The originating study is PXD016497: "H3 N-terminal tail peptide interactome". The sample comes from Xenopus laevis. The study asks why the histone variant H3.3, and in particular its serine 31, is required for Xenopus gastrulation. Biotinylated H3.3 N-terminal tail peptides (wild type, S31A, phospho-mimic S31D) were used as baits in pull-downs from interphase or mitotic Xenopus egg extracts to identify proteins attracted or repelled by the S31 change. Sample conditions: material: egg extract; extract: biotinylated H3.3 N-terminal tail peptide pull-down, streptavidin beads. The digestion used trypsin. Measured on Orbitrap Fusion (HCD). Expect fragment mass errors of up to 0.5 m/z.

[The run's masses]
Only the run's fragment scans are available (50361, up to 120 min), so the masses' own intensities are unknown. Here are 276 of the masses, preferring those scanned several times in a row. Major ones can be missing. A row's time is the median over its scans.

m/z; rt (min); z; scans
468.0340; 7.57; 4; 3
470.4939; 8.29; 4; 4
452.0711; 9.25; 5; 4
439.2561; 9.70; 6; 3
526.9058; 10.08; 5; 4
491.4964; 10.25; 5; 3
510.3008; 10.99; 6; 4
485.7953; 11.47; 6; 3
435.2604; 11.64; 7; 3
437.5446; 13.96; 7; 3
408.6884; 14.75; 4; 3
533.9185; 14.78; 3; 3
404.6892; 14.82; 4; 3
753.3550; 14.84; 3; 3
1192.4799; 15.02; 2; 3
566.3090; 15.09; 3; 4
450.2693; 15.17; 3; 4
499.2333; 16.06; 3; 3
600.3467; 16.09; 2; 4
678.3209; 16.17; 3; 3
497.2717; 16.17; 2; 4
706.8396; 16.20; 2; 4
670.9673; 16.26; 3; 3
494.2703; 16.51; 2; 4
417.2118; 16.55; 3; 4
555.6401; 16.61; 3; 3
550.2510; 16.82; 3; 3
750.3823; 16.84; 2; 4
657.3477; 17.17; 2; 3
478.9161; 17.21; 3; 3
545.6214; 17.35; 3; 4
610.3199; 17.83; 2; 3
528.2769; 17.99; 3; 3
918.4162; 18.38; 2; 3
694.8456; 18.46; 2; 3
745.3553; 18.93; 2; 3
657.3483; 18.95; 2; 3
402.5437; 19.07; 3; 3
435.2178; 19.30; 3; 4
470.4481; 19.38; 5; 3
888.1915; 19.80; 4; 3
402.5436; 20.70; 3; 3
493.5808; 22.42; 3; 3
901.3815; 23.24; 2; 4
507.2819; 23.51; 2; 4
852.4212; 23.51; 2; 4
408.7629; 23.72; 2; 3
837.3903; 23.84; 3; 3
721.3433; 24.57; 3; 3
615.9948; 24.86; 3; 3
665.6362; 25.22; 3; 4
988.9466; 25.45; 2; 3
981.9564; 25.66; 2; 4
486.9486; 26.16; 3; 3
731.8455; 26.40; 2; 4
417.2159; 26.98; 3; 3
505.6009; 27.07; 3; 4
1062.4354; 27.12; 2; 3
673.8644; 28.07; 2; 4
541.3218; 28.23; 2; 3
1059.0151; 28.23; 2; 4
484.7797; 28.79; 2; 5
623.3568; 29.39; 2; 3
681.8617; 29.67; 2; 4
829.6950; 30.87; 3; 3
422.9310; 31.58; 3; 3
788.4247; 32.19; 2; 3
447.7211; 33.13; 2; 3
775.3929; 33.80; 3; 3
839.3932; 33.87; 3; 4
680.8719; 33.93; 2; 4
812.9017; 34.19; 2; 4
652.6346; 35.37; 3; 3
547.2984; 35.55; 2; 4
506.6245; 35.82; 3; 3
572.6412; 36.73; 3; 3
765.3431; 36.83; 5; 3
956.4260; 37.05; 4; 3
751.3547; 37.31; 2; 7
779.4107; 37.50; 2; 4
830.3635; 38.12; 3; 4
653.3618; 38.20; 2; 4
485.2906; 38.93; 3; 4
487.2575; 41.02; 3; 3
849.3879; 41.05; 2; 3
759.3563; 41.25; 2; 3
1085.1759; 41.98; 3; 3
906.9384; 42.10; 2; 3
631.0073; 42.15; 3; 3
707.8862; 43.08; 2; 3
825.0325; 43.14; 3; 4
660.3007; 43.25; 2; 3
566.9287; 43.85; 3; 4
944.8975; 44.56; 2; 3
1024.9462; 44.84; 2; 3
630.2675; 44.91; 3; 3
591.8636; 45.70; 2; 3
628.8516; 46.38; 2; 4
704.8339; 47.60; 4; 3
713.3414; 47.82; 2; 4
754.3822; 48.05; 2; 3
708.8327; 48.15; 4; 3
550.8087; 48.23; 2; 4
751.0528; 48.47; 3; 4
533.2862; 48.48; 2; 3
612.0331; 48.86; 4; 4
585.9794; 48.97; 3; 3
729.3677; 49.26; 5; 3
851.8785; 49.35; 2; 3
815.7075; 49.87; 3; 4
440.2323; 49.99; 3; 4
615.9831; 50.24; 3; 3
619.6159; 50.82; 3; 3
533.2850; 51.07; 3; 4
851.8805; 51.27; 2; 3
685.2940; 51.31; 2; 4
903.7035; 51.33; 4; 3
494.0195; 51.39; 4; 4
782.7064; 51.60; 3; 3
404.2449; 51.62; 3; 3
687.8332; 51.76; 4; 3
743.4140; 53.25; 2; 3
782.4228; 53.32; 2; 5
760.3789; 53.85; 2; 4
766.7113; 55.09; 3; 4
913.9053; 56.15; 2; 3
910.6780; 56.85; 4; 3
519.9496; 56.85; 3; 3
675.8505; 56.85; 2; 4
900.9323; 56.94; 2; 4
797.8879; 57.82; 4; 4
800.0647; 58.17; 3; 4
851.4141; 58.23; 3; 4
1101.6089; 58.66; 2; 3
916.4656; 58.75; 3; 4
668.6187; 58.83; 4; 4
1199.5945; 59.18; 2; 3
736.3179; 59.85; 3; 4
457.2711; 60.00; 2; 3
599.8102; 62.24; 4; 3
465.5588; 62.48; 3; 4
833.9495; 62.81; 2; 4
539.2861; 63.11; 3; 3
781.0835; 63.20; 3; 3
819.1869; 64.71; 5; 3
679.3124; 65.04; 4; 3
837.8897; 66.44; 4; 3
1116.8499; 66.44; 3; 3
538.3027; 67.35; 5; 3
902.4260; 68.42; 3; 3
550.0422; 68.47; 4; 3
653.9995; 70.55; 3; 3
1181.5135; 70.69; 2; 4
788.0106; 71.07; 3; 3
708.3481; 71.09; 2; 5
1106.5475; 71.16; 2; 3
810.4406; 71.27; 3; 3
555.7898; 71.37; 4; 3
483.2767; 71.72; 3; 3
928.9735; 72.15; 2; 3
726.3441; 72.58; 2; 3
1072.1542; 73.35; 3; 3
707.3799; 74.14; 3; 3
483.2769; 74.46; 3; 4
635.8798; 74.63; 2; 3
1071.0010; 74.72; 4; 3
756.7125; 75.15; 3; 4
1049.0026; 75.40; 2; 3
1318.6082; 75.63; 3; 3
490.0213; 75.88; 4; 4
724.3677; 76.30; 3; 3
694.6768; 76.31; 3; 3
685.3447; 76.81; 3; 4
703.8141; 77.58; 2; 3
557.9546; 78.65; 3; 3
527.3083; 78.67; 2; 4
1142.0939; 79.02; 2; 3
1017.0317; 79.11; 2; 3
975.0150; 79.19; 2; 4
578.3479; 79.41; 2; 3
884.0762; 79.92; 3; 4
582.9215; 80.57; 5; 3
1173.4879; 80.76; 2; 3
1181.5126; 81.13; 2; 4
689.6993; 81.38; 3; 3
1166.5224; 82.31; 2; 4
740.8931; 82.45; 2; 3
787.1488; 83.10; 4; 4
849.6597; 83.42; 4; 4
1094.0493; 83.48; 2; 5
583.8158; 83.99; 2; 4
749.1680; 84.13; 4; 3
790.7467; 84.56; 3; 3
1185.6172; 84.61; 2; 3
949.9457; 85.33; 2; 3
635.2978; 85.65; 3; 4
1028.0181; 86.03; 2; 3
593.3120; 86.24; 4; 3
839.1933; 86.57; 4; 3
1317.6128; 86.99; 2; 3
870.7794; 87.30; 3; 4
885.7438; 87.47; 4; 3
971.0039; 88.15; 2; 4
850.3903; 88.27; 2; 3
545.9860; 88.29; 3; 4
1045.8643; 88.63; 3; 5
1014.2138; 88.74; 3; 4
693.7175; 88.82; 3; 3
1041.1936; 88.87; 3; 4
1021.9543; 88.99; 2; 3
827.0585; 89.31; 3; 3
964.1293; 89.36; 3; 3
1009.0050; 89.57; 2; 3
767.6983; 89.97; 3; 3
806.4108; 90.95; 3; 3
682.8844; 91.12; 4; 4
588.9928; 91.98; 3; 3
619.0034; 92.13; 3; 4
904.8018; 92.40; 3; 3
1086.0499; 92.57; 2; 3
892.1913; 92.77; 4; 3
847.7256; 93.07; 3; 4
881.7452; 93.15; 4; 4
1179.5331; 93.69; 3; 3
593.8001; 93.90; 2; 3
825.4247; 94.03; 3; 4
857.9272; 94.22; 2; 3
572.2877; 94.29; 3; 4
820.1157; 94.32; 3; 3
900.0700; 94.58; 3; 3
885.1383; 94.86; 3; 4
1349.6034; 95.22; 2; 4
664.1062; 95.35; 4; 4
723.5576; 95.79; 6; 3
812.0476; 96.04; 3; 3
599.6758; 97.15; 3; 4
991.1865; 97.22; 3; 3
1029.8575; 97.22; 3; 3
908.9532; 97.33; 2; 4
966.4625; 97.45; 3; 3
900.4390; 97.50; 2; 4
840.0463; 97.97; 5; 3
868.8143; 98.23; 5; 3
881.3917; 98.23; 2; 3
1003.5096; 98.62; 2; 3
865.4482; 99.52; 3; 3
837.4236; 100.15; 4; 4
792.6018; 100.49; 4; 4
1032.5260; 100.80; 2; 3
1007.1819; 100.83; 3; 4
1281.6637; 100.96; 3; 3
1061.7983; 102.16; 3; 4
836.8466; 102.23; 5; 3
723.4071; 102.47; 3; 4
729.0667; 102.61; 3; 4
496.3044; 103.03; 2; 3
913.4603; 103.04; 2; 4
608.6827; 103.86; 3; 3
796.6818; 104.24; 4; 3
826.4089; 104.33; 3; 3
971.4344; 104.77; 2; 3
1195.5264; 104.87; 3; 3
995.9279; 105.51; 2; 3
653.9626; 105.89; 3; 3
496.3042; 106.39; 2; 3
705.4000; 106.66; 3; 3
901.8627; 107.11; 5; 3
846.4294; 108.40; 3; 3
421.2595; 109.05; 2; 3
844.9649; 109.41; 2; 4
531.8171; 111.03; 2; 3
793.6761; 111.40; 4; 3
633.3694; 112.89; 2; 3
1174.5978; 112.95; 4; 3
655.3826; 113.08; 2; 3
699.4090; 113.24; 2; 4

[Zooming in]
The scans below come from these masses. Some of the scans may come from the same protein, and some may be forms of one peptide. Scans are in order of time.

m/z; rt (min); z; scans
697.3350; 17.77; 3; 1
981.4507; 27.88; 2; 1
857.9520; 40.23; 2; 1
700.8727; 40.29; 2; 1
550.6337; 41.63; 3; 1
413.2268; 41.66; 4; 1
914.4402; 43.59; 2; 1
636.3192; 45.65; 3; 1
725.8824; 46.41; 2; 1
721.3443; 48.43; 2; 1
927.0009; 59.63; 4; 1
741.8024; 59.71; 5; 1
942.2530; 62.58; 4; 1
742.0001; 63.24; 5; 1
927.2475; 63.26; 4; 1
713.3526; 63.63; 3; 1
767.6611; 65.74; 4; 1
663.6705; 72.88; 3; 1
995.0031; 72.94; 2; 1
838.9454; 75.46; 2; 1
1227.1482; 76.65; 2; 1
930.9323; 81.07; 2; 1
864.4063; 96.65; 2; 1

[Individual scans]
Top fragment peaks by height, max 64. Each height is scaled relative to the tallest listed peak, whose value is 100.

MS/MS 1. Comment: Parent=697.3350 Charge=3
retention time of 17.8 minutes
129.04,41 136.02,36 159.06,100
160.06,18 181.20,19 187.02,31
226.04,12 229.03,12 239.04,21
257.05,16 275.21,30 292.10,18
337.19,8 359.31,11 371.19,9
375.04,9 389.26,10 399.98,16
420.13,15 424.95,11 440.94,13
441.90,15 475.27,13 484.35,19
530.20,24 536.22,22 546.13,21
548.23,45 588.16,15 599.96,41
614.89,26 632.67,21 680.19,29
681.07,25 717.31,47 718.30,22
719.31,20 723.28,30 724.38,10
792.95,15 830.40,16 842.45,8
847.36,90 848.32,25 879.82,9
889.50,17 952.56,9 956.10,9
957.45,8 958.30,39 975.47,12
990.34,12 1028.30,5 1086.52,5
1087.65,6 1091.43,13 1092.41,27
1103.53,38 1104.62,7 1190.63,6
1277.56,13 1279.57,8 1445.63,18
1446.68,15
Ion assignments: 275.21 = y2 +KK, 717.31 = y6, 359.31 = y6 2+, 889.50 = y8 +GD, 990.34 = y9 +T, 1091.43 = y10 +T, 546.13 = y10 2+, 1190.63 = y11 +V, 1277.56 = y12 +S, 1445.63 = y14 +PA, 723.28 = y14 2+, 952.56 = y18 2+, 187.02 = b2 +SV, 129.04 = y1-H2O, 257.05 = y2-H2O, 159.06 = a2, 718.30 = y6 M+1, 1446.68 = y14 M+1
Peptide call: SVENNTPASVTTGDPETDKK 90%
Protein: Eukaryotic translation initiation factor 2A (eif2a.L, A0A1L8GAF3)

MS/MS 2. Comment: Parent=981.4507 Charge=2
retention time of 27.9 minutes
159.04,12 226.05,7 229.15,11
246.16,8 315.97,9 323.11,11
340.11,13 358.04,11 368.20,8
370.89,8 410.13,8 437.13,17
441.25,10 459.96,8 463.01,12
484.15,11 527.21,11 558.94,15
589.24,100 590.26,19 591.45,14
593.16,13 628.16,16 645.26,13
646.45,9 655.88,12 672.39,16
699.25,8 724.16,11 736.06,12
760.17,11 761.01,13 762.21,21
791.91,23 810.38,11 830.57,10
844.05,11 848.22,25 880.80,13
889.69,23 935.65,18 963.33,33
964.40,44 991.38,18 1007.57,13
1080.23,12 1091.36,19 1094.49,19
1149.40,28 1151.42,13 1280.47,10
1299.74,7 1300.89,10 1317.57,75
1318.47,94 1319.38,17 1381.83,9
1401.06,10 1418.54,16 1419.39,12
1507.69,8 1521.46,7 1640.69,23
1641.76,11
Against scan 1, the neutral mass is about 128.10 Da lighter. Shifted by that mass: scan 1's y6 to 589.24 (y5 here), y10 to 963.33 (y9 here), y12 to 1149.40 (y11 here), y14 to 1317.57 (y13 here).
Ion assignments: 589.24 = y5, 963.33 = y9, 1149.40 = y11 +SV, 1317.57 = y13 +PA, 1418.54 = y14 +T, 315.97 = b3 +SVE, 645.26 = b6 +NNT, 527.21 = b5-NH3, 628.16 = b6-NH3, 724.16 = b7-H2O, 159.04 = a2, 590.26 = y5 M+1, 1419.39 = y14 M+1
Peptide call: SVENNTPASVTTGDPETDK 90%
Protein: Eukaryotic translation initiation factor 2A (eif2a.L, A0A1L8GAF3)

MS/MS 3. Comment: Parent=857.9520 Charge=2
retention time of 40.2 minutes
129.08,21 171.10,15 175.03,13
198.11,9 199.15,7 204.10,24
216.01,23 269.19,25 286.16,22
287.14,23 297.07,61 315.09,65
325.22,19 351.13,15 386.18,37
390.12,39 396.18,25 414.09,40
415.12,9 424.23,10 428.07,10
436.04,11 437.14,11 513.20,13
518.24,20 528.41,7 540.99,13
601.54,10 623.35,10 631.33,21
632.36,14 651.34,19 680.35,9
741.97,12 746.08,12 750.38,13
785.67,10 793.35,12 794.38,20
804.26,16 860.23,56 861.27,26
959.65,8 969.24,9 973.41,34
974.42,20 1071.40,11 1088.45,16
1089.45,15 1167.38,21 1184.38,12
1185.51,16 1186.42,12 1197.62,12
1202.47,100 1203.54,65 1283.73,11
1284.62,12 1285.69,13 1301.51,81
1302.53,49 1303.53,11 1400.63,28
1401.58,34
Ion assignments: 204.10 = y2 +GK, 390.12 = y4 +GE, 518.24 = y5 +K, 631.33 = y6 +I, 860.23 = y9 +GGD, 973.41 = y10 +L, 1088.45 = y11 +D, 1202.47 = y12 +N, 1301.51 = y13 +V, 651.34 = y13 2+, 1400.63 = y14 +V, 750.38 = y15 2+ +V, 216.01 = b3 +GAS, 315.09 = b4 +V, 414.09 = b5 +V, 513.20 = b6 +V, 1197.62 = b13, 1071.40 = y11-NH3, 1185.51 = y12-NH3, 297.07 = b4-H2O, 396.18 = b5-H2O, 287.14 = a4, 386.18 = a5, 129.08 = b2 or y1-H2O, 415.12 = b5 M+1, 861.27 = y9 M+1, 974.42 = y10 M+1, 1186.42 = y12-NH3 M+1, 1203.54 = y12 M+1, 1302.53 = y13 M+1
Peptide call: GASVVVNDLGGDIKGEGK 99%
Protein: Peroxisomal multifunctional enzyme type 2 (hsd17b4.L, Q6GMC3)

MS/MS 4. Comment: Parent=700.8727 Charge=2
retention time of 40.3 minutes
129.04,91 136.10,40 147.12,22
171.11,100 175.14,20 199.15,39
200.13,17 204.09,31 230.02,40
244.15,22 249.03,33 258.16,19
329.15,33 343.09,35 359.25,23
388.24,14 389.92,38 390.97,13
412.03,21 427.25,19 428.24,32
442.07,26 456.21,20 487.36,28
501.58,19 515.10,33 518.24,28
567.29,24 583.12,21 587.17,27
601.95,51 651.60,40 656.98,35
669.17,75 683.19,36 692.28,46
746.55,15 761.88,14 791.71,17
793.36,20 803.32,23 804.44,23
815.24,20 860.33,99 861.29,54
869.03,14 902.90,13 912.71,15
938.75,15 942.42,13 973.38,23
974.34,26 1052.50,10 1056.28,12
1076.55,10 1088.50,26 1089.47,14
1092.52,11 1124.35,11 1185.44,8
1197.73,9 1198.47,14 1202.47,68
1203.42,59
Against scan 3, the neutral mass is about 314.16 Da lighter. Shared peaks include that scan's y2, y4, y5, y9, y10, y11, y12 and y13 2+. Shifted by that mass: scan 3's b6 to 199.15 (b2 here).
Ion assignments: 147.12 = y1 +K, 204.09 = y2 +G, 389.92 = y4 +GE, 518.24 = y5 +K, 746.55 = y7 +DI, 803.32 = y8 +G, 860.33 = y9 +G, 973.38 = y10 +L, 487.36 = y10 2+, 1088.50 = y11 +D, 1202.47 = y12 +N, 601.95 = y12 2+, 651.60 = y13 2+ +V, 199.15 = b2 +VV, 428.24 = b4 +ND, 1197.73 = b12, 129.04 = y1-H2O, 1185.44 = y12-NH3, 171.11 = a2, 390.97 = y4 M+1, 861.29 = y9 M+1, 1089.47 = y11 M+1, 1203.42 = y12 M+1
Peptide call: VVNDLGGDIKGEGK 99%
Protein: Peroxisomal multifunctional enzyme type 2 (hsd17b4.L, Q6GMC3)

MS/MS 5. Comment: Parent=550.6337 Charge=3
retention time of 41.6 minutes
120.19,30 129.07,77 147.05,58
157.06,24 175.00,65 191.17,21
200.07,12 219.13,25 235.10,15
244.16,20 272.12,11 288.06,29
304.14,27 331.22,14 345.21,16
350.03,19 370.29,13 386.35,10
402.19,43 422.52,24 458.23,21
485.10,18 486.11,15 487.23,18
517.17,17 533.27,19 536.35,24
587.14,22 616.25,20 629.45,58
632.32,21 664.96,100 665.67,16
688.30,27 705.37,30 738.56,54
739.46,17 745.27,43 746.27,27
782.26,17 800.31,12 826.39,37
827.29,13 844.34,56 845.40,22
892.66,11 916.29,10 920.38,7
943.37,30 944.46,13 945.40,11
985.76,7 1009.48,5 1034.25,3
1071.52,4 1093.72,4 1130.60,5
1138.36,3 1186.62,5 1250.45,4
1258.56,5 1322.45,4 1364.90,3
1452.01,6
Ion assignments: 147.05 = y1 +K, 487.23 = y4 +IRA, 244.16 = y4 2+, 616.25 = y5 +E, 745.27 = y6 +E, 844.34 = y7 +V, 422.52 = y7 2+, 943.37 = y8 +V, 1071.52 = y9 +K, 536.35 = y9 2+, 1186.62 = y10 +D, 629.45 = y11 2+ +A, 664.96 = y12 2+ +A, 738.56 = y13 2+ +F, 782.26 = y14 2+ +S, 175.00 = b2 +SS, 1034.25 = b10, 129.07 = y1-H2O, 200.07 = y2-H2O, 157.06 = b2-H2O, 304.14 = b3-H2O, 345.21 = b7-H2O 2+, 1258.56 = b12-H2O, 120.19 = immonium F, 746.27 = y6 M+1, 845.40 = y7 M+1, 944.46 = y8 M+1
Peptide call: SSFAADKVVEEIRAK 99%
Protein: Peroxisomal multifunctional enzyme type 2 (hsd17b4.L, Q6GMC3)

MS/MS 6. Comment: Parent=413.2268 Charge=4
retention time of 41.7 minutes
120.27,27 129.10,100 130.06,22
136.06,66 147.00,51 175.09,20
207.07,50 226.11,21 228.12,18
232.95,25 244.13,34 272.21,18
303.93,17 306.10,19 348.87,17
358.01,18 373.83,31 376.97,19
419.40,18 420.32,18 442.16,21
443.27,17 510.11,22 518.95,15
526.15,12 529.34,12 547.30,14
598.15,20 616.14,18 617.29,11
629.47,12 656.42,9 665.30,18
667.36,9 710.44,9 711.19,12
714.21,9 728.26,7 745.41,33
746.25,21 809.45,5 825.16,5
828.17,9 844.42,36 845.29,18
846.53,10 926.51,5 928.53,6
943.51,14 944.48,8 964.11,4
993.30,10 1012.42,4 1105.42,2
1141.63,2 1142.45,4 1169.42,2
The same neutral mass as scan 5, in a different charge state and at about the same time. The peaks in common include that scan's b2, y4 2+, y5, y6, y7, y8, y11 2+ and y12 2+.
Ion assignments: 244.13 = y4 2+, 616.14 = y5 +E, 745.41 = y6 +E, 844.42 = y7 +V, 943.51 = y8 +V, 358.01 = y9 3+ +K, 629.47 = y11 2+ +AD, 665.30 = y12 2+ +A, 175.09 = b2 +SS, 129.10 = y1-H2O, 728.26 = y6-NH3, 926.51 = y8-NH3, 303.93 = b3-H2O, 147.00 = y1 or a2, 746.25 = y6 M+1, 845.29 = y7 M+1, 944.48 = y8 M+1
Peptide call: SSFAADKVVEEIRAK 99%
Protein: Peroxisomal multifunctional enzyme type 2 (hsd17b4.L, Q6GMC3)

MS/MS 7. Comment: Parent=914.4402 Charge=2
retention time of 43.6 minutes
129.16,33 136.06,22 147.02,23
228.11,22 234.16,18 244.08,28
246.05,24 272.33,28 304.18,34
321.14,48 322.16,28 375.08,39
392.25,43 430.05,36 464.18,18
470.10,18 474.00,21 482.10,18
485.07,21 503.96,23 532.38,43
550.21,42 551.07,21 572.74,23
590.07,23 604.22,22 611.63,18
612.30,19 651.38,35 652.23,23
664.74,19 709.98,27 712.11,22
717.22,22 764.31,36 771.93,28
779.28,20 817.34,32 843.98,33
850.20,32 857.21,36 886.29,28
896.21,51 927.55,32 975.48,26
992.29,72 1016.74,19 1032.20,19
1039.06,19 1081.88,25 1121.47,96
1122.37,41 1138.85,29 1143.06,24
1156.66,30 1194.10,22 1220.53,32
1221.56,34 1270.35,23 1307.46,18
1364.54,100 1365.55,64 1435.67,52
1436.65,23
Ion assignments: 147.02 = y1 +K, 234.16 = y2 +S, 321.14 = y3 +S, 392.25 = y4 +A, 550.21 = y6 +SA, 651.38 = y7 +T, 764.31 = y8 +L, 992.29 = y10 +NN, 1121.47 = y11 +E, 1220.53 = y12 +V, 1307.46 = y13 +S, 1364.54 = y14 +G, 1435.67 = y15 +A, 464.18 = b5, 975.48 = y10-NH3, 375.08 = b4-H2O, 590.07 = b7-H2O, 1122.37 = y11 M+1
Peptide call: FSSAAGSVENNLTSAASSK 99%
Protein: Formin homology 2 domain containing 1 (XELAEV_18022802mg, A0A974HP20)

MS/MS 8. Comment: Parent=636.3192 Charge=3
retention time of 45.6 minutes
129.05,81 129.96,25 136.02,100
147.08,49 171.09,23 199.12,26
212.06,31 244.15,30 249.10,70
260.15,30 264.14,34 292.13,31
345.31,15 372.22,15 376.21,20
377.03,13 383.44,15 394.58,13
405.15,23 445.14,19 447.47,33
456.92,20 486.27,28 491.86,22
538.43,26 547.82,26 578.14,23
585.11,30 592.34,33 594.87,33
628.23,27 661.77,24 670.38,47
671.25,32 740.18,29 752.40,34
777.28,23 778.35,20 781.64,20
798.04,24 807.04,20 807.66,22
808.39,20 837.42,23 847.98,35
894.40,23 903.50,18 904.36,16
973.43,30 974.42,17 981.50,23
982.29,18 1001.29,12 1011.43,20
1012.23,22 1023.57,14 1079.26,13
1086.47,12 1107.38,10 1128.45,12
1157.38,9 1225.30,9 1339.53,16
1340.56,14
Ion assignments: 147.08 = y1 +K, 445.14 = y4 +LAN, 740.18 = y7 +HSA, 837.42 = y8 +P, 894.40 = y9 +G, 981.50 = y10 +S, 1128.45 = y11 +F, 1339.53 = y13 +PN, 670.38 = y13 2+, 405.15 = b3 +LYQ, 129.05 = y1-H2O, 244.15 = y2-NH3, 807.04 = y15-H2O 2+, 249.10 = a2, 447.47 = y13 3+ or y9 2+, 136.02 = immonium Y, 1340.56 = y13 M+1
Peptide call: LYQYPNFSGPHSALANK 99%
Protein: Eukaryotic translation initiation factor 2A (eif2a.L, A0A1L8GAF3)

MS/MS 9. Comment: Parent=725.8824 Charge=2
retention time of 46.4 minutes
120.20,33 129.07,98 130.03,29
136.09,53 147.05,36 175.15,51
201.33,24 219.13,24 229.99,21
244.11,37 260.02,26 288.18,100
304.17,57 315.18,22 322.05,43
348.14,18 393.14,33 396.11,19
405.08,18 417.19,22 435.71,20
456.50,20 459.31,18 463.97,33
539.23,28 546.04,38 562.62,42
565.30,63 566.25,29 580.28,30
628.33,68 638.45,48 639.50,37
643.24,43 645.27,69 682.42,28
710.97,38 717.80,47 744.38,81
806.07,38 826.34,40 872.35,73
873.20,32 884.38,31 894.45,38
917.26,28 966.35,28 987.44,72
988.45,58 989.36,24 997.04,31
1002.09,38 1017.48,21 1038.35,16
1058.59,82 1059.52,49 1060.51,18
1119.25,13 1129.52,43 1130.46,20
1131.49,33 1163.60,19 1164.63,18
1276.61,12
Compared with scan 6, this peptide measures about 199.13 Da lighter. Shifted by that mass, divided by the ion's charge: scan 6's y5 to 417.19 (y3 here), y6 to 546.04 (y4 here), y7 to 645.27 (y5 here), y8 to 744.38 (y6 here), y12 2+ to 565.30 (y10 2+ here).
Ion assignments: 288.18 = y2 +IR, 417.19 = y3 +E, 546.04 = y4 +E, 645.27 = y5 +V, 744.38 = y6 +V, 872.35 = y7 +K, 987.44 = y8 +D, 1058.59 = y9 +A, 1129.52 = y10 +A, 565.30 = y10 2+, 682.42 = y12 2+ +SF, 322.05 = b3 +SSF, 393.14 = b4 +A, 463.97 = b5 +A, 1163.60 = b11, 1017.48 = b10-NH3, 147.05 = a2, 175.15 = y1 or b2, 1276.61 = y11 or b12, 120.20 = immonium F, 873.20 = y7 M+1, 988.45 = y8 M+1, 1059.52 = y9 M+1, 1130.46 = y10 M+1
Peptide call: SSFAADKVVEEIR 99%
Protein: Peroxisomal multifunctional enzyme type 2 (hsd17b4.L, Q6GMC3)

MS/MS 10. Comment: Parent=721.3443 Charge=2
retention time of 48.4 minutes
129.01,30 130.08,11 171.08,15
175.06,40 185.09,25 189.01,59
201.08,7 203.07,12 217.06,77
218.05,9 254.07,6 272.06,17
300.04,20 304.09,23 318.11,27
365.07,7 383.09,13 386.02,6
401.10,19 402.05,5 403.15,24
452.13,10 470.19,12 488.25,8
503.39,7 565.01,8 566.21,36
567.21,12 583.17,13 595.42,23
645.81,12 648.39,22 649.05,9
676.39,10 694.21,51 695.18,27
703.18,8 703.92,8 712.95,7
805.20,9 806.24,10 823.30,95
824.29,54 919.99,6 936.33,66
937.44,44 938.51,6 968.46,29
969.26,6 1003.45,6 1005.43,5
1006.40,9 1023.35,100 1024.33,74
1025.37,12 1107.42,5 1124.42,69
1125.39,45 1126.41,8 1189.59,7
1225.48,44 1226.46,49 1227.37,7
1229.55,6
Ion assignments: 175.06 = y1 +R, 304.09 = y2 +E, 403.15 = y3 +V, 566.21 = y4 +Y, 694.21 = y5 +Q, 823.30 = y6 +E, 936.33 = y7 +L, 1023.35 = y8 +S, 1124.42 = y9 +T, 1225.48 = y10 +T, 217.06 = b2 +SE, 318.11 = b3 +T, 386.02 = y3-NH3, 676.39 = y5-H2O, 806.24 = y6-NH3, 1005.43 = y8-H2O, 1006.40 = y8-NH3, 503.39 = y8-H2O 2+, 1107.42 = y9-NH3, 300.04 = b3-H2O, 401.10 = b4-H2O, 488.25 = b5-H2O, 189.01 = a2, 402.05 = b4-H2O M+1, 567.21 = y4 M+1, 695.18 = y5 M+1, 824.29 = y6 M+1, 937.44 = y7 M+1, 1024.33 = y8 M+1, 1125.39 = y9 M+1
Peptide call: SETTSLEQYVER 99%
Protein: Endoplasmin (hsp90b1.S, Q6PAE3)

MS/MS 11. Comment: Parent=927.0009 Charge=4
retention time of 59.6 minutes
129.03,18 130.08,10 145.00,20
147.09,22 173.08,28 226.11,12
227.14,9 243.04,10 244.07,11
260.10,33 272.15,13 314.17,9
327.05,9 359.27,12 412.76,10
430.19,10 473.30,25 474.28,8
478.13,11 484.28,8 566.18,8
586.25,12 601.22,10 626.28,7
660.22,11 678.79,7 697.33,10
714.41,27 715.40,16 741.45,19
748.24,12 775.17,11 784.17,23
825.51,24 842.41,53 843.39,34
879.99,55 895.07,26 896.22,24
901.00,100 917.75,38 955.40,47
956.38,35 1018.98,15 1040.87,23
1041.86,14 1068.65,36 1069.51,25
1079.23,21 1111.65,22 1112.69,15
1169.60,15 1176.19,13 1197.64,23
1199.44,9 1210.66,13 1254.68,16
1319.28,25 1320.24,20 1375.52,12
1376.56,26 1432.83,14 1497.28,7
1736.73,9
Ion assignments: 147.09 = y1 +K, 260.10 = y2 +L, 359.27 = y3 +V, 473.30 = y4 +N, 586.25 = y5 +I, 714.41 = y6 +Q, 842.41 = y7 +Q, 1068.65 = y9 +LI, 1197.64 = y10 +E, 678.79 = y12 2+ +SA, 1079.23 = y20 2+, 1376.56 = y26 2+, 173.08 = b2 +TA, 272.15 = b3 +V, 601.22 = b6 +SNK, 775.17 = b16 2+, 784.17 = b24 3+, 1254.68 = b26 2+ +SA, 1319.28 = b27 2+ +E, 879.99 = b27 3+, 1040.87 = b31 3+, 129.03 = y1-H2O, 243.04 = y2-NH3, 145.00 = a2, 244.07 = a3, 825.51 = b17 2+ or y7-NH3, 917.75 = b28 3+ or y26 3+, 955.40 = b29 3+ or y8, 474.28 = y4 M+1, 715.40 = y6 M+1, 843.39 = y7 M+1, 1069.51 = y9 M+1
Peptide call: TAVSNKPAQGIGKKPATVGNGEDESAELIQQINVLK 99%
Protein: Microtubule-associated protein RP/EB family member 1 (mapre1.S, Q8UW77)

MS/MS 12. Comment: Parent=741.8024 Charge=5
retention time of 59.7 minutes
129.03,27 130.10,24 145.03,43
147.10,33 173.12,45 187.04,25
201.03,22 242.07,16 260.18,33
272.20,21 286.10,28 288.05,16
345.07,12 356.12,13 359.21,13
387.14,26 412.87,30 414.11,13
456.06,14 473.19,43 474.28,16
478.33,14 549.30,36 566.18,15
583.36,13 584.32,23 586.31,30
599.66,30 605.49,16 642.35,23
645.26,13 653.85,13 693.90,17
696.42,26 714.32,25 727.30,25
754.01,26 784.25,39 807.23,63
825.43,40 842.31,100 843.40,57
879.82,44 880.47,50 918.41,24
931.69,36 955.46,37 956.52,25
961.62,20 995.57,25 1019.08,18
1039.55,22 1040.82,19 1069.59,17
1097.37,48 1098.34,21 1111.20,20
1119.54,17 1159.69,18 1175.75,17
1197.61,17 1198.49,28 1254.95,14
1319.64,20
Same neutral mass as scan 11, at another charge and at about the same time. Recurring here: that scan's b27 3+, b31 3+, y1, y2, y5, y6, y7 and y10.
Ion assignments: 147.10 = y1 +K, 260.18 = y2 +L, 586.31 = y5 +INV, 714.32 = y6 +Q, 842.31 = y7 +Q, 955.46 = y8 +I, 1197.61 = y10 +EL, 173.12 = b2 +TA, 272.20 = b3 +V, 1111.20 = b23 2+, 1175.75 = b24 2+ +E, 784.25 = b24 3+, 1254.95 = b26 2+ +SA, 879.82 = b27 3+ +E, 1040.82 = b31 3+, 129.03 = y1-H2O, 242.07 = y2-H2O, 696.42 = y6-H2O, 583.36 = b6-H2O, 584.32 = b6-NH3, 145.03 = a2, 1039.55 = a11, 359.21 = y3 or b4, 473.19 = y4 or b5, 825.43 = b17 2+ or y7-NH3, 880.47 = y25 3+ or b9-NH3, 1319.64 = y25 2+ or b27 2+, 843.40 = y7 M+1, 956.52 = y8 M+1
Peptide call: TAVSNKPAQGIGKKPATVGNGEDESAELIQQINVLK 90%
Protein: Microtubule-associated protein RP/EB family member 1 (mapre1.S, Q8UW77)

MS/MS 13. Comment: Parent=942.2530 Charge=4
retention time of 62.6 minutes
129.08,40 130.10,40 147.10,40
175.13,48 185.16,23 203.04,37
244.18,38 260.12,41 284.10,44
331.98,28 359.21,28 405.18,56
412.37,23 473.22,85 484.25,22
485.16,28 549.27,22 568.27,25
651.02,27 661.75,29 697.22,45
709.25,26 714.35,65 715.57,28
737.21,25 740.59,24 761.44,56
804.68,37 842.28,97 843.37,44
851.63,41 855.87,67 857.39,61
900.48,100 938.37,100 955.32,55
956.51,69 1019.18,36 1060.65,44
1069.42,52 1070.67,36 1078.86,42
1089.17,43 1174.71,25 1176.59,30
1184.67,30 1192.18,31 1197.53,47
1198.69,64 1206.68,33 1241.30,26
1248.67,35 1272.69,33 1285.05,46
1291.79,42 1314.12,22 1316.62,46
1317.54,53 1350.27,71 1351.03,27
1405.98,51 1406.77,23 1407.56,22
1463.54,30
Ion assignments: 147.10 = y1 +K, 260.12 = y2 +L, 359.21 = y3 +V, 473.22 = y4 +N, 714.35 = y6 +QI, 843.37 = y7 +Q[+0.9840], 956.51 = y8 +I, 1198.69 = y10 +EL, 1291.79 = y24 2+, 203.04 = b2 +TT, 549.27 = b11 2+, 1184.67 = b12 +S, 1019.18 = b21 2+, 1285.05 = b26 2+, 1405.98 = b28 2+ +EL, 129.08 = y1-H2O, 568.27 = y5-H2O, 284.10 = b3-H2O, 485.16 = b5-H2O
Peptide call: TTVSNKPAQGISKKPATVGNGEDESAELIQ[+0.9840]QINVLK 40%; else TTVSNKPAQGISKKPATVGNGEDESAELIQQ[+0.9840]INVLK 35%; else TTVSNKPAQGISKKPATVGN[+0.9840]GEDESAELIQQINVLK 15%; else TTVSNKPAQGISKKPATVGNGEDESAELIQQIN[+0.9840]VLK 5%
The site of the modification is ambiguous.
Protein: a variant or close relative of Microtubule-associated protein RP/EB family member 1 (mapre1.S, Q8UW77)

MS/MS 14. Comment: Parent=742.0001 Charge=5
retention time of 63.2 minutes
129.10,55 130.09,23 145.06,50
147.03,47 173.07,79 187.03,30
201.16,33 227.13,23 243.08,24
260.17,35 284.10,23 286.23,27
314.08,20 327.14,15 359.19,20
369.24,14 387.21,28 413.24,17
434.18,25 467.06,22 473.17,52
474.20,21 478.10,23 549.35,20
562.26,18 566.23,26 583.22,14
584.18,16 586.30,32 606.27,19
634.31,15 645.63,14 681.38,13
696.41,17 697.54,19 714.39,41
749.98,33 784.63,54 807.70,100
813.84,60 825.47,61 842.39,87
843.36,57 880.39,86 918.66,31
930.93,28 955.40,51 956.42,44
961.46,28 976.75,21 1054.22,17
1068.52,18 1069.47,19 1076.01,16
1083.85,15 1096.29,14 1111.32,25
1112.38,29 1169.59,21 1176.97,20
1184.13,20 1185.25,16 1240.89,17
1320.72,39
Relative to scan 12, this peptide measures about 0.99 Da heavier. Shared peaks include scan 12's b2, b24 3+, y1, y2, y5, y6 and y7.
Ion assignments: 147.03 = y1 +K, 260.17 = y2 +L, 359.19 = y3 +V, 586.30 = y5 +IN, 714.39 = y6 +Q, 842.39 = y7 +Q, 1068.52 = y9 +LI, 173.07 = b2 +TA, 825.47 = b17 2+, 961.46 = b20 2+ +VGN[+0.9840], 1054.22 = b22 2+ +GE, 784.63 = b24 3+ +DE, 129.10 = y1-H2O, 243.08 = y2-NH3, 696.41 = y6-H2O, 583.22 = b6-H2O, 681.38 = b7-NH3, 145.06 = a2, 473.17 = b5 or y4, 955.40 = y8 or b29 3+, 843.36 = y7 M+1
Peptide call: TAVSNKPAQGIGKKPATVGN[+0.9840]GEDESAELIQQINVLK 75%; else TAVSN[+0.9840]KPAQGIGKKPATVGNGEDESAELIQQINVLK 15%
The site of the modification is ambiguous.
Protein: Microtubule-associated protein RP/EB family member 1 (mapre1.S, Q8UW77)

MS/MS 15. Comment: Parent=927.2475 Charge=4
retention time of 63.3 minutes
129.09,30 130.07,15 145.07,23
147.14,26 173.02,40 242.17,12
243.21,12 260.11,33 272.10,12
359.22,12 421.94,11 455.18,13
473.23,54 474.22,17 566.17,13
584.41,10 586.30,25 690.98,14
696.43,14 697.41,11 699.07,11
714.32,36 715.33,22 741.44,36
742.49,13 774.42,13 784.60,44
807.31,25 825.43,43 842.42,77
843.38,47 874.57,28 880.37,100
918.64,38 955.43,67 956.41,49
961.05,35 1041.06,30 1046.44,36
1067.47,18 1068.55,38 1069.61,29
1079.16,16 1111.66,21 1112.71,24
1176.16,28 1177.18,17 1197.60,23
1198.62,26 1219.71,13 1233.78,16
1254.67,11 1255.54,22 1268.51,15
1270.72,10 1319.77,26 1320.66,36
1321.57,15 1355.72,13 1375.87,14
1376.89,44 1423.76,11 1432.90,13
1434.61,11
Compared with scan 12, this peptide measures about 0.99 Da heavier. The peaks in common include scan 12's b31 3+, y1, y2, y5, y6, y7, y8 and y10.
Ion assignments: 147.14 = y1 +K, 260.11 = y2 +L, 359.22 = y3 +V, 473.23 = y4 +N, 586.30 = y5 +I, 714.32 = y6 +Q, 842.42 = y7 +Q, 421.94 = y7 2+, 955.43 = y8 +I, 1068.55 = y9 +L, 1197.60 = y10 +E, 1355.72 = y12 +SA, 1320.66 = y25 2+, 1376.89 = y26 2+ +I, 173.02 = b2 +TA, 272.10 = b3 +V, 1067.47 = b11, 690.98 = b14 2+ +GKK, 961.05 = b20 2+, 1111.66 = b23 2+ +GED, 741.44 = b23 3+, 1176.16 = b24 2+ +E, 784.60 = b24 3+, 1219.71 = b25 2+ +S, 1255.54 = b26 2+ +A, 1319.77 = b27 2+ +E, 1432.90 = b29 2+ +LI, 1041.06 = b31 3+ +QQ, 129.09 = y1-H2O, 242.17 = y2-H2O, 696.43 = y6-H2O, 1423.76 = b29-H2O 2+, 145.07 = a2, 455.18 = b5-H2O or y4-H2O, 825.43 = b17 2+ or y7-NH3, 474.22 = y4 M+1, 715.33 = y6 M+1, 843.38 = y7 M+1, 956.41 = y8 M+1, 1069.61 = y9 M+1
Peptide call: TAVSNKPAQGIGKKPATVGN[+0.9840]GEDESAELIQQINVLK 70%; else TAVSN[+0.9840]KPAQGIGKKPATVGNGEDESAELIQQINVLK 15%
The site of the modification is ambiguous.
Protein: Microtubule-associated protein RP/EB family member 1 (mapre1.S, Q8UW77)

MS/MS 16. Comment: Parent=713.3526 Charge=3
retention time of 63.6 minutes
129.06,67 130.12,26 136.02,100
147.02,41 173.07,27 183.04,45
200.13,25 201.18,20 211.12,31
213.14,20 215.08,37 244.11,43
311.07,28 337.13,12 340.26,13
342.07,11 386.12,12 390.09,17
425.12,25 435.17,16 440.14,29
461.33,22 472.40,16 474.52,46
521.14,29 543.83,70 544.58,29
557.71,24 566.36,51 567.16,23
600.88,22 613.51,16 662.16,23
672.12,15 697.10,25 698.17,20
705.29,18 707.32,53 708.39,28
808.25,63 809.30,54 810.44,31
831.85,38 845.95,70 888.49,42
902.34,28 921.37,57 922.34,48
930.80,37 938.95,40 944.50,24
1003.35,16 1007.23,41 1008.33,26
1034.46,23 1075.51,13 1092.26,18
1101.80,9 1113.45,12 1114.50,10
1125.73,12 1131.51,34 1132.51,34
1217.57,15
Ion assignments: 147.02 = y1 +K, 390.09 = y3 +KD, 521.14 = y4 +M, 808.25 = y6 +TW, 921.37 = y7 +L, 461.33 = y7 2+, 1034.46 = y8 +L, 1131.51 = y9 +P, 566.36 = y9 2+, 1007.23 = b8, 1217.57 = b10 +PL, 938.95 = b15 2+, 129.06 = y1-H2O, 311.07 = b3-H2O, 543.83 = b9-H2O 2+, 173.07 = a2, 440.14 = b4-H2O or b7 2+, 136.02 = immonium Y, 1008.33 = b8 M+1
Peptide call: EAQEKEYEPLLTWMKDK 99%
Protein: Endoplasmin (hsp90b1.S, Q6PAE3)

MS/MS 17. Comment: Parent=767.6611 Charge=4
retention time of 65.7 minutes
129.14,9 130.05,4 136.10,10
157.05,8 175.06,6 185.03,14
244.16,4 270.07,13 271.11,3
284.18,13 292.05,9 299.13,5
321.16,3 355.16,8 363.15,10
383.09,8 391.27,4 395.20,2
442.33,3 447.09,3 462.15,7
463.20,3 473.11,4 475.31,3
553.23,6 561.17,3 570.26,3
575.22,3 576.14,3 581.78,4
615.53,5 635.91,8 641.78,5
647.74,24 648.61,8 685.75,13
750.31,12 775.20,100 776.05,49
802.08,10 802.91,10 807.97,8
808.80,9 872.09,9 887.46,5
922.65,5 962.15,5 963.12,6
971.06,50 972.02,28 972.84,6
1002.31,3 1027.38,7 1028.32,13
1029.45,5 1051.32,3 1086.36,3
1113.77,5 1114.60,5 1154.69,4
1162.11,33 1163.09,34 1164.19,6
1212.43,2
Ion assignments: 175.06 = y1 +R, 553.23 = y5, 355.16 = y6 2+ +R, 635.91 = y11 2+, 750.31 = y13 2+ +TK, 807.97 = y14 2+ +D, 872.09 = y15 2+ +Q, 922.65 = y16 2+ +T, 971.06 = y17 2+ +P, 647.74 = y17 3+, 1113.77 = y20 2+ +GDL, 1162.11 = y21 2+ +P, 775.20 = y21 3+, 185.03 = b2 +AI, 284.18 = b3 +V, 447.09 = b4 +Y, 575.22 = b5 +Q, 270.07 = y2-H2O, 157.05 = a2 or y1-H2O, 136.10 = immonium Y
Peptide call: AIVYQAVPGDLPTQDTKPTEAYRPPALR 99%
Protein: Eukaryotic translation initiation factor 2A (eif2a.L, A0A1L8GAF3)

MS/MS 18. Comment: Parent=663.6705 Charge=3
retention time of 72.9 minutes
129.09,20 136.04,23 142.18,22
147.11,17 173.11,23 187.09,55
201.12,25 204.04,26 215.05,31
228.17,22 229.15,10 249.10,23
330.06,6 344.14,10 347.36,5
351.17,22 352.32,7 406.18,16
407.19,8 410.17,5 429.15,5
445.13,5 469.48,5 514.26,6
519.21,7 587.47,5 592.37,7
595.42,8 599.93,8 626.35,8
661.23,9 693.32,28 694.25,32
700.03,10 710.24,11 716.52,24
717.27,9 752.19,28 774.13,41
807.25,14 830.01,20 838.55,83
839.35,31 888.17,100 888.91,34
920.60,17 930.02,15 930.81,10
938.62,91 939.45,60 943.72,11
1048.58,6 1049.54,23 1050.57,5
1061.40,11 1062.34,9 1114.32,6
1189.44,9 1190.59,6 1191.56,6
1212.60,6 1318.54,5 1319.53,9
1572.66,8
Ion assignments: 147.11 = y1 +K, 204.04 = y2 +G, 351.17 = y3 +F, 514.26 = y4 +Y, 661.23 = y5 +F, 1061.40 = y8 +ERD, 1189.44 = y9 +K, 595.42 = y9 2+, 1318.54 = y10 +E, 716.52 = y11 2+ +L, 774.13 = y12 2+ +D, 838.55 = y13 2+ +E, 888.17 = y14 2+ +V, 592.37 = y14 3+, 938.62 = y15 2+ +T, 626.35 = y15 3+, 215.05 = b2 +IT, 129.09 = y1-H2O, 187.09 = a2, 136.04 = immonium Y, 352.32 = y3 M+1, 1062.34 = y8 M+1, 1190.59 = y9 M+1
Peptide call: ITVEDLEKERDFYFGK 99%
Protein: Microtubule-associated protein RP/EB family member 1 (mapre1.S, Q8UW77)

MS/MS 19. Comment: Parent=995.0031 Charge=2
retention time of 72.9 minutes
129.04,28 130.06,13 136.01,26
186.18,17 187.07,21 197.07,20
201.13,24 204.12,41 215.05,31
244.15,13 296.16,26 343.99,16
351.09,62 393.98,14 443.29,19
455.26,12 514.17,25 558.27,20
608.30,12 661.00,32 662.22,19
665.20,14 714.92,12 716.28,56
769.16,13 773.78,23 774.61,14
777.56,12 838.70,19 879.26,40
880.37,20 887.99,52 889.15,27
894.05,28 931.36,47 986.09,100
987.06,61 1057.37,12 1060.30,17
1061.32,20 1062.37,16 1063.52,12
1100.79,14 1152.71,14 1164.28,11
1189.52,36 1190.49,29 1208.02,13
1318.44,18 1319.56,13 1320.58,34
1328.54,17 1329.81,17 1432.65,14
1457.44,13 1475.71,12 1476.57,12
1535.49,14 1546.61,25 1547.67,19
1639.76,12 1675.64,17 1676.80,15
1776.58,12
Same neutral mass as scan 18, at another charge and at about the same time. Recurring here: scan 18's y3, y4, y8, y9, y10, y11 2+, y12 2+ and y14 2+.
Ion assignments: 204.12 = y2 +GK, 351.09 = y3 +F, 514.17 = y4 +Y, 1061.32 = y8, 1189.52 = y9 +K, 1318.44 = y10 +E, 716.28 = y11 2+ +L, 1546.61 = y12 +D, 773.78 = y12 2+, 1675.64 = y13 +E, 887.99 = y14 2+ +V, 215.05 = b2 +IT, 443.29 = b4 +VE, 558.27 = b5 +D, 1057.37 = b9, 1328.54 = b11 +RD, 1475.71 = b12 +F, 129.04 = y1-H2O, 197.07 = b2-H2O, 296.16 = b3-H2O, 187.07 = a2, 986.09 = precursor-H2O 2+, 136.01 = immonium Y, 1062.37 = y8 M+1, 1190.49 = y9 M+1, 1319.56 = y10 M+1, 1476.57 = b12 M+1, 1547.67 = y12 M+1, 1676.80 = y13 M+1
Peptide call: ITVEDLEKERDFYFGK 99%
Protein: Microtubule-associated protein RP/EB family member 1 (mapre1.S, Q8UW77)

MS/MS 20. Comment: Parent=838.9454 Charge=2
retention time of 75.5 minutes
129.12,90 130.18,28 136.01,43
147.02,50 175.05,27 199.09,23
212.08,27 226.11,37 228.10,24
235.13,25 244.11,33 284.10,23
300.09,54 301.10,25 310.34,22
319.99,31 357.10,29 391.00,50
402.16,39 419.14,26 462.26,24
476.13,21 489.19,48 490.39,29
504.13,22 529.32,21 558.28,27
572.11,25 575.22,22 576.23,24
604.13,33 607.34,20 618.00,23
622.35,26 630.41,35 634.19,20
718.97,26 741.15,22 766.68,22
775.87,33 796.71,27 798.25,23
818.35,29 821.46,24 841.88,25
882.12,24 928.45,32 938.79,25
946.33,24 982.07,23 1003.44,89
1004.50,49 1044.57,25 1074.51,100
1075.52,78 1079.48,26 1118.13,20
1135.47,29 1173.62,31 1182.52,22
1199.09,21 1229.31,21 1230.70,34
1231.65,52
Ion assignments: 147.02 = y1 +K, 489.19 = y4 +TQI, 604.13 = y5 +D, 818.35 = y7 +LT, 946.33 = y8 +Q, 1003.44 = y9 +G, 1074.51 = y10 +A, 1173.62 = y11 +V, 1230.70 = y12 +G, 300.09 = b3 +LAD, 504.13 = b5 +FG, 129.12 = y1-H2O, 419.14 = a4, 476.13 = a5, 575.22 = a6, 1004.50 = y9 M+1, 1075.52 = y10 M+1
Peptide call: LADFGVAGQLTDTQIK 95%; else IADFGVAGQLTDTQIK 5%
The I/L forms fit the peaks equally well.
Protein: non-specific serine/threonine protein kinase (XELAEV_18038989mg, A0A974C6Z4)

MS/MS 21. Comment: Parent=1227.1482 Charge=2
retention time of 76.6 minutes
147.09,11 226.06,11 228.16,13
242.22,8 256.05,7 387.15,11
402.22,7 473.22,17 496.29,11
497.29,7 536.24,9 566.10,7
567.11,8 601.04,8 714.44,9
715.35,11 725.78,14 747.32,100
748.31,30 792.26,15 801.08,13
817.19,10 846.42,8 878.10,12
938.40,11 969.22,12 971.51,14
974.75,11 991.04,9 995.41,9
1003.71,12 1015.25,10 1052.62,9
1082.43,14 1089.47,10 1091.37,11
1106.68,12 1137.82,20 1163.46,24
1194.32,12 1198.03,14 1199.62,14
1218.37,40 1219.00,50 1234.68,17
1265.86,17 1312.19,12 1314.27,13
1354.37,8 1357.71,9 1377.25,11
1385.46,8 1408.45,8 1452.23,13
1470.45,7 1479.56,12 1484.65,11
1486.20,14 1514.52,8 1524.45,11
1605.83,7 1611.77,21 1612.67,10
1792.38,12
Against scan 11, this peptide measures about 1251.69 Da lighter. Recurring here: scan 11's y1, y4 and y6.
Ion assignments: 147.09 = y1 +K, 473.22 = y4 +NVL, 714.44 = y6 +QI, 1484.65 = y13, 1163.46 = y22 2+, 226.06 = b2 +KP, 969.22 = b10, 1385.46 = b14, 1611.77 = b16 +LI, 991.04 = b19 2+ +QQI, 242.22 = y2-H2O, 536.24 = b6-H2O, 1218.37 = precursor-H2O 2+, 1219.00 = precursor-NH3 2+, 1612.67 = b16 M+1
Peptide call: KPATVGNGEDESAELIQQINVLK 99%
Protein: Microtubule-associated protein RP/EB family member 1 (mapre1.S, Q8UW77)

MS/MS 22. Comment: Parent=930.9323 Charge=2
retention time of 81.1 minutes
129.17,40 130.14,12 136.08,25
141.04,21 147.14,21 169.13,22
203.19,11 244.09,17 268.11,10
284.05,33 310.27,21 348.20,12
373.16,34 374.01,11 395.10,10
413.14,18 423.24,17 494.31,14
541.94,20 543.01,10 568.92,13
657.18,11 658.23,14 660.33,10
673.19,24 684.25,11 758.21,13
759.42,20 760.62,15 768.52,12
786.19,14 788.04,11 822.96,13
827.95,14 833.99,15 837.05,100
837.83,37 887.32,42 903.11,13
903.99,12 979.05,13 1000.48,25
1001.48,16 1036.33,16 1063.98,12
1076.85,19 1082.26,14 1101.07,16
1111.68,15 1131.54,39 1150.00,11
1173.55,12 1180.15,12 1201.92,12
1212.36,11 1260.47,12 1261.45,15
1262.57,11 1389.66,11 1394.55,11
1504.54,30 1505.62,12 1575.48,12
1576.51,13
Ion assignments: 147.14 = y1 +K, 310.27 = y2 +Y, 423.24 = y3 +L, 494.31 = y4 +A, 657.18 = y5 +Y, 758.21 = y6 +T, 887.32 = y7 +E, 1000.48 = y8 +L, 1131.54 = y9 +M, 1260.47 = y10 +E, 1389.66 = y11 +E, 1504.54 = y12 +D, 1575.48 = y13 +A, 837.05 = y14 2+ +P, 129.17 = y1-H2O, 268.11 = b3-H2O, 136.08 = immonium Y, 1001.48 = y8 M+1, 1505.62 = y12 M+1, 1576.51 = y13 M+1
Peptide call: STPADEEMLETYALYK 99%
Protein: a variant or close relative of Acyl-CoA-binding domain-containing protein 5 (dbi.S, Q6GND4)

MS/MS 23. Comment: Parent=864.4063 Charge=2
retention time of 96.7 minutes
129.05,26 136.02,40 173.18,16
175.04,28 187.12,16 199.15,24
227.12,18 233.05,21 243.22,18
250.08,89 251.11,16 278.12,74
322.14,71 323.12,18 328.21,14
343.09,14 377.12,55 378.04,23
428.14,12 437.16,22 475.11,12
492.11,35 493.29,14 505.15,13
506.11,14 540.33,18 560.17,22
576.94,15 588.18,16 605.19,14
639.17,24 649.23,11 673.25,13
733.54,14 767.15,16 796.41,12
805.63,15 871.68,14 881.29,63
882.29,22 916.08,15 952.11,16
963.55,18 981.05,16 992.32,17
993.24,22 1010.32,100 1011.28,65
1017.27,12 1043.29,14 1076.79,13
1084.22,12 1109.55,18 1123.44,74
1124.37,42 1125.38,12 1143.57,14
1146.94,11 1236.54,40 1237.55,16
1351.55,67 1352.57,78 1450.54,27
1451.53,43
Ion assignments: 175.04 = y1 +R, 322.14 = y2 +F, 437.16 = y3 +D, 639.17 = y5 +AM, 767.15 = y6 +Q, 881.29 = y7 +N, 1010.32 = y8 +E, 506.11 = y8 2+, 1123.44 = y9 +I, 1236.54 = y10 +L, 1351.55 = y11 +D, 1450.54 = y12 +V, 278.12 = b2 +NY, 377.12 = b3 +V, 492.11 = b4 +D, 605.19 = b5 +L, 992.32 = y8-H2O, 475.11 = b4-NH3, 588.18 = b5-NH3, 250.08 = a2, 136.02 = immonium Y, 493.29 = b4 M+1, 882.29 = y7 M+1, 1011.28 = y8 M+1, 1124.37 = y9 M+1, 1237.55 = y10 M+1
Peptide call: NYVDLIENQAMDFR 99%
Protein: Glutathione S-transferase (gstm1.S, Q7SZ23)

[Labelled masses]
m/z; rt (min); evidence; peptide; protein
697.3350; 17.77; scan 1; SVENNTPASVTTGDPETDKK; eif2a.L
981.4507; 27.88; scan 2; SVENNTPASVTTGDPETDK; eif2a.L
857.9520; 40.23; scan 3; GASVVVNDLGGDIKGEGK; hsd17b4.L
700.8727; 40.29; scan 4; VVNDLGGDIKGEGK; hsd17b4.L
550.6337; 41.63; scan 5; SSFAADKVVEEIRAK; hsd17b4.L
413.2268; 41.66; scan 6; SSFAADKVVEEIRAK; hsd17b4.L
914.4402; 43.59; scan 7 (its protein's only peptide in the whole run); FSSAAGSVENNLTSAASSK; Formin homology 2 domain containing 1 (A0A974HP20) (rests on one peptide)
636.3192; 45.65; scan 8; LYQYPNFSGPHSALANK; eif2a.L
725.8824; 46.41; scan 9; SSFAADKVVEEIR; hsd17b4.L
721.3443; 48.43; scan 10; SETTSLEQYVER; hsp90b1.S
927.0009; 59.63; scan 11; TAVSNKPAQGIGKKPATVGNGEDESAELIQQINVLK; mapre1.S
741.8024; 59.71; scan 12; TAVSNKPAQGIGKKPATVGNGEDESAELIQQINVLK; mapre1.S
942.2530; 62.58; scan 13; TTVSNKPAQGISKKPATVGNGEDESAELIQ[+0.9840]QINVLK (site uncertain); a variant or close relative of mapre1.S
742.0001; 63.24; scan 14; TAVSNKPAQGIGKKPATVGN[+0.9840]GEDESAELIQQINVLK (site uncertain); mapre1.S
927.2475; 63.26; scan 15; TAVSNKPAQGIGKKPATVGN[+0.9840]GEDESAELIQQINVLK (site uncertain); mapre1.S
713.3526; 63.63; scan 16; EAQEKEYEPLLTWMKDK; hsp90b1.S
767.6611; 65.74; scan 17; AIVYQAVPGDLPTQDTKPTEAYRPPALR; eif2a.L
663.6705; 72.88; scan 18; ITVEDLEKERDFYFGK; mapre1.S
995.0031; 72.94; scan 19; ITVEDLEKERDFYFGK; mapre1.S
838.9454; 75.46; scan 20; LADFGVAGQLTDTQIK; non-specific serine/threonine protein kinase (A0A974C6Z4)
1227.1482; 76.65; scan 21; KPATVGNGEDESAELIQQINVLK; mapre1.S
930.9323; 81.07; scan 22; STPADEEMLETYALYK; a variant or close relative of dbi.S
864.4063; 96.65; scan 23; NYVDLIENQAMDFR; gstm1.S

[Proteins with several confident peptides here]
- Scans 1, 2, 8 and 17: 4 peptides of Eukaryotic translation initiation factor 2A (eif2a.L, A0A1L8GAF3). These scans cover residues 200-216, 425-452 and 512-531 of its 580 residues.
- Scans 3, 4, 5, 6 and 9: 4 peptides of Peroxisomal multifunctional enzyme type 2 (hsd17b4.L, Q6GMC3). These scans cover residues 34-66 of its 741 residues.
- Scans 10 and 16: 2 peptides of Endoplasmin (hsp90b1.S, Q6PAE3). These scans cover residues 518-529 and 608-624 of its 805 residues.
- Scans 11, 12, 13, 14, 15, 18, 19 and 21: 4 peptides of Microtubule-associated protein RP/EB family member 1 (mapre1.S, Q8UW77) or of its close relatives.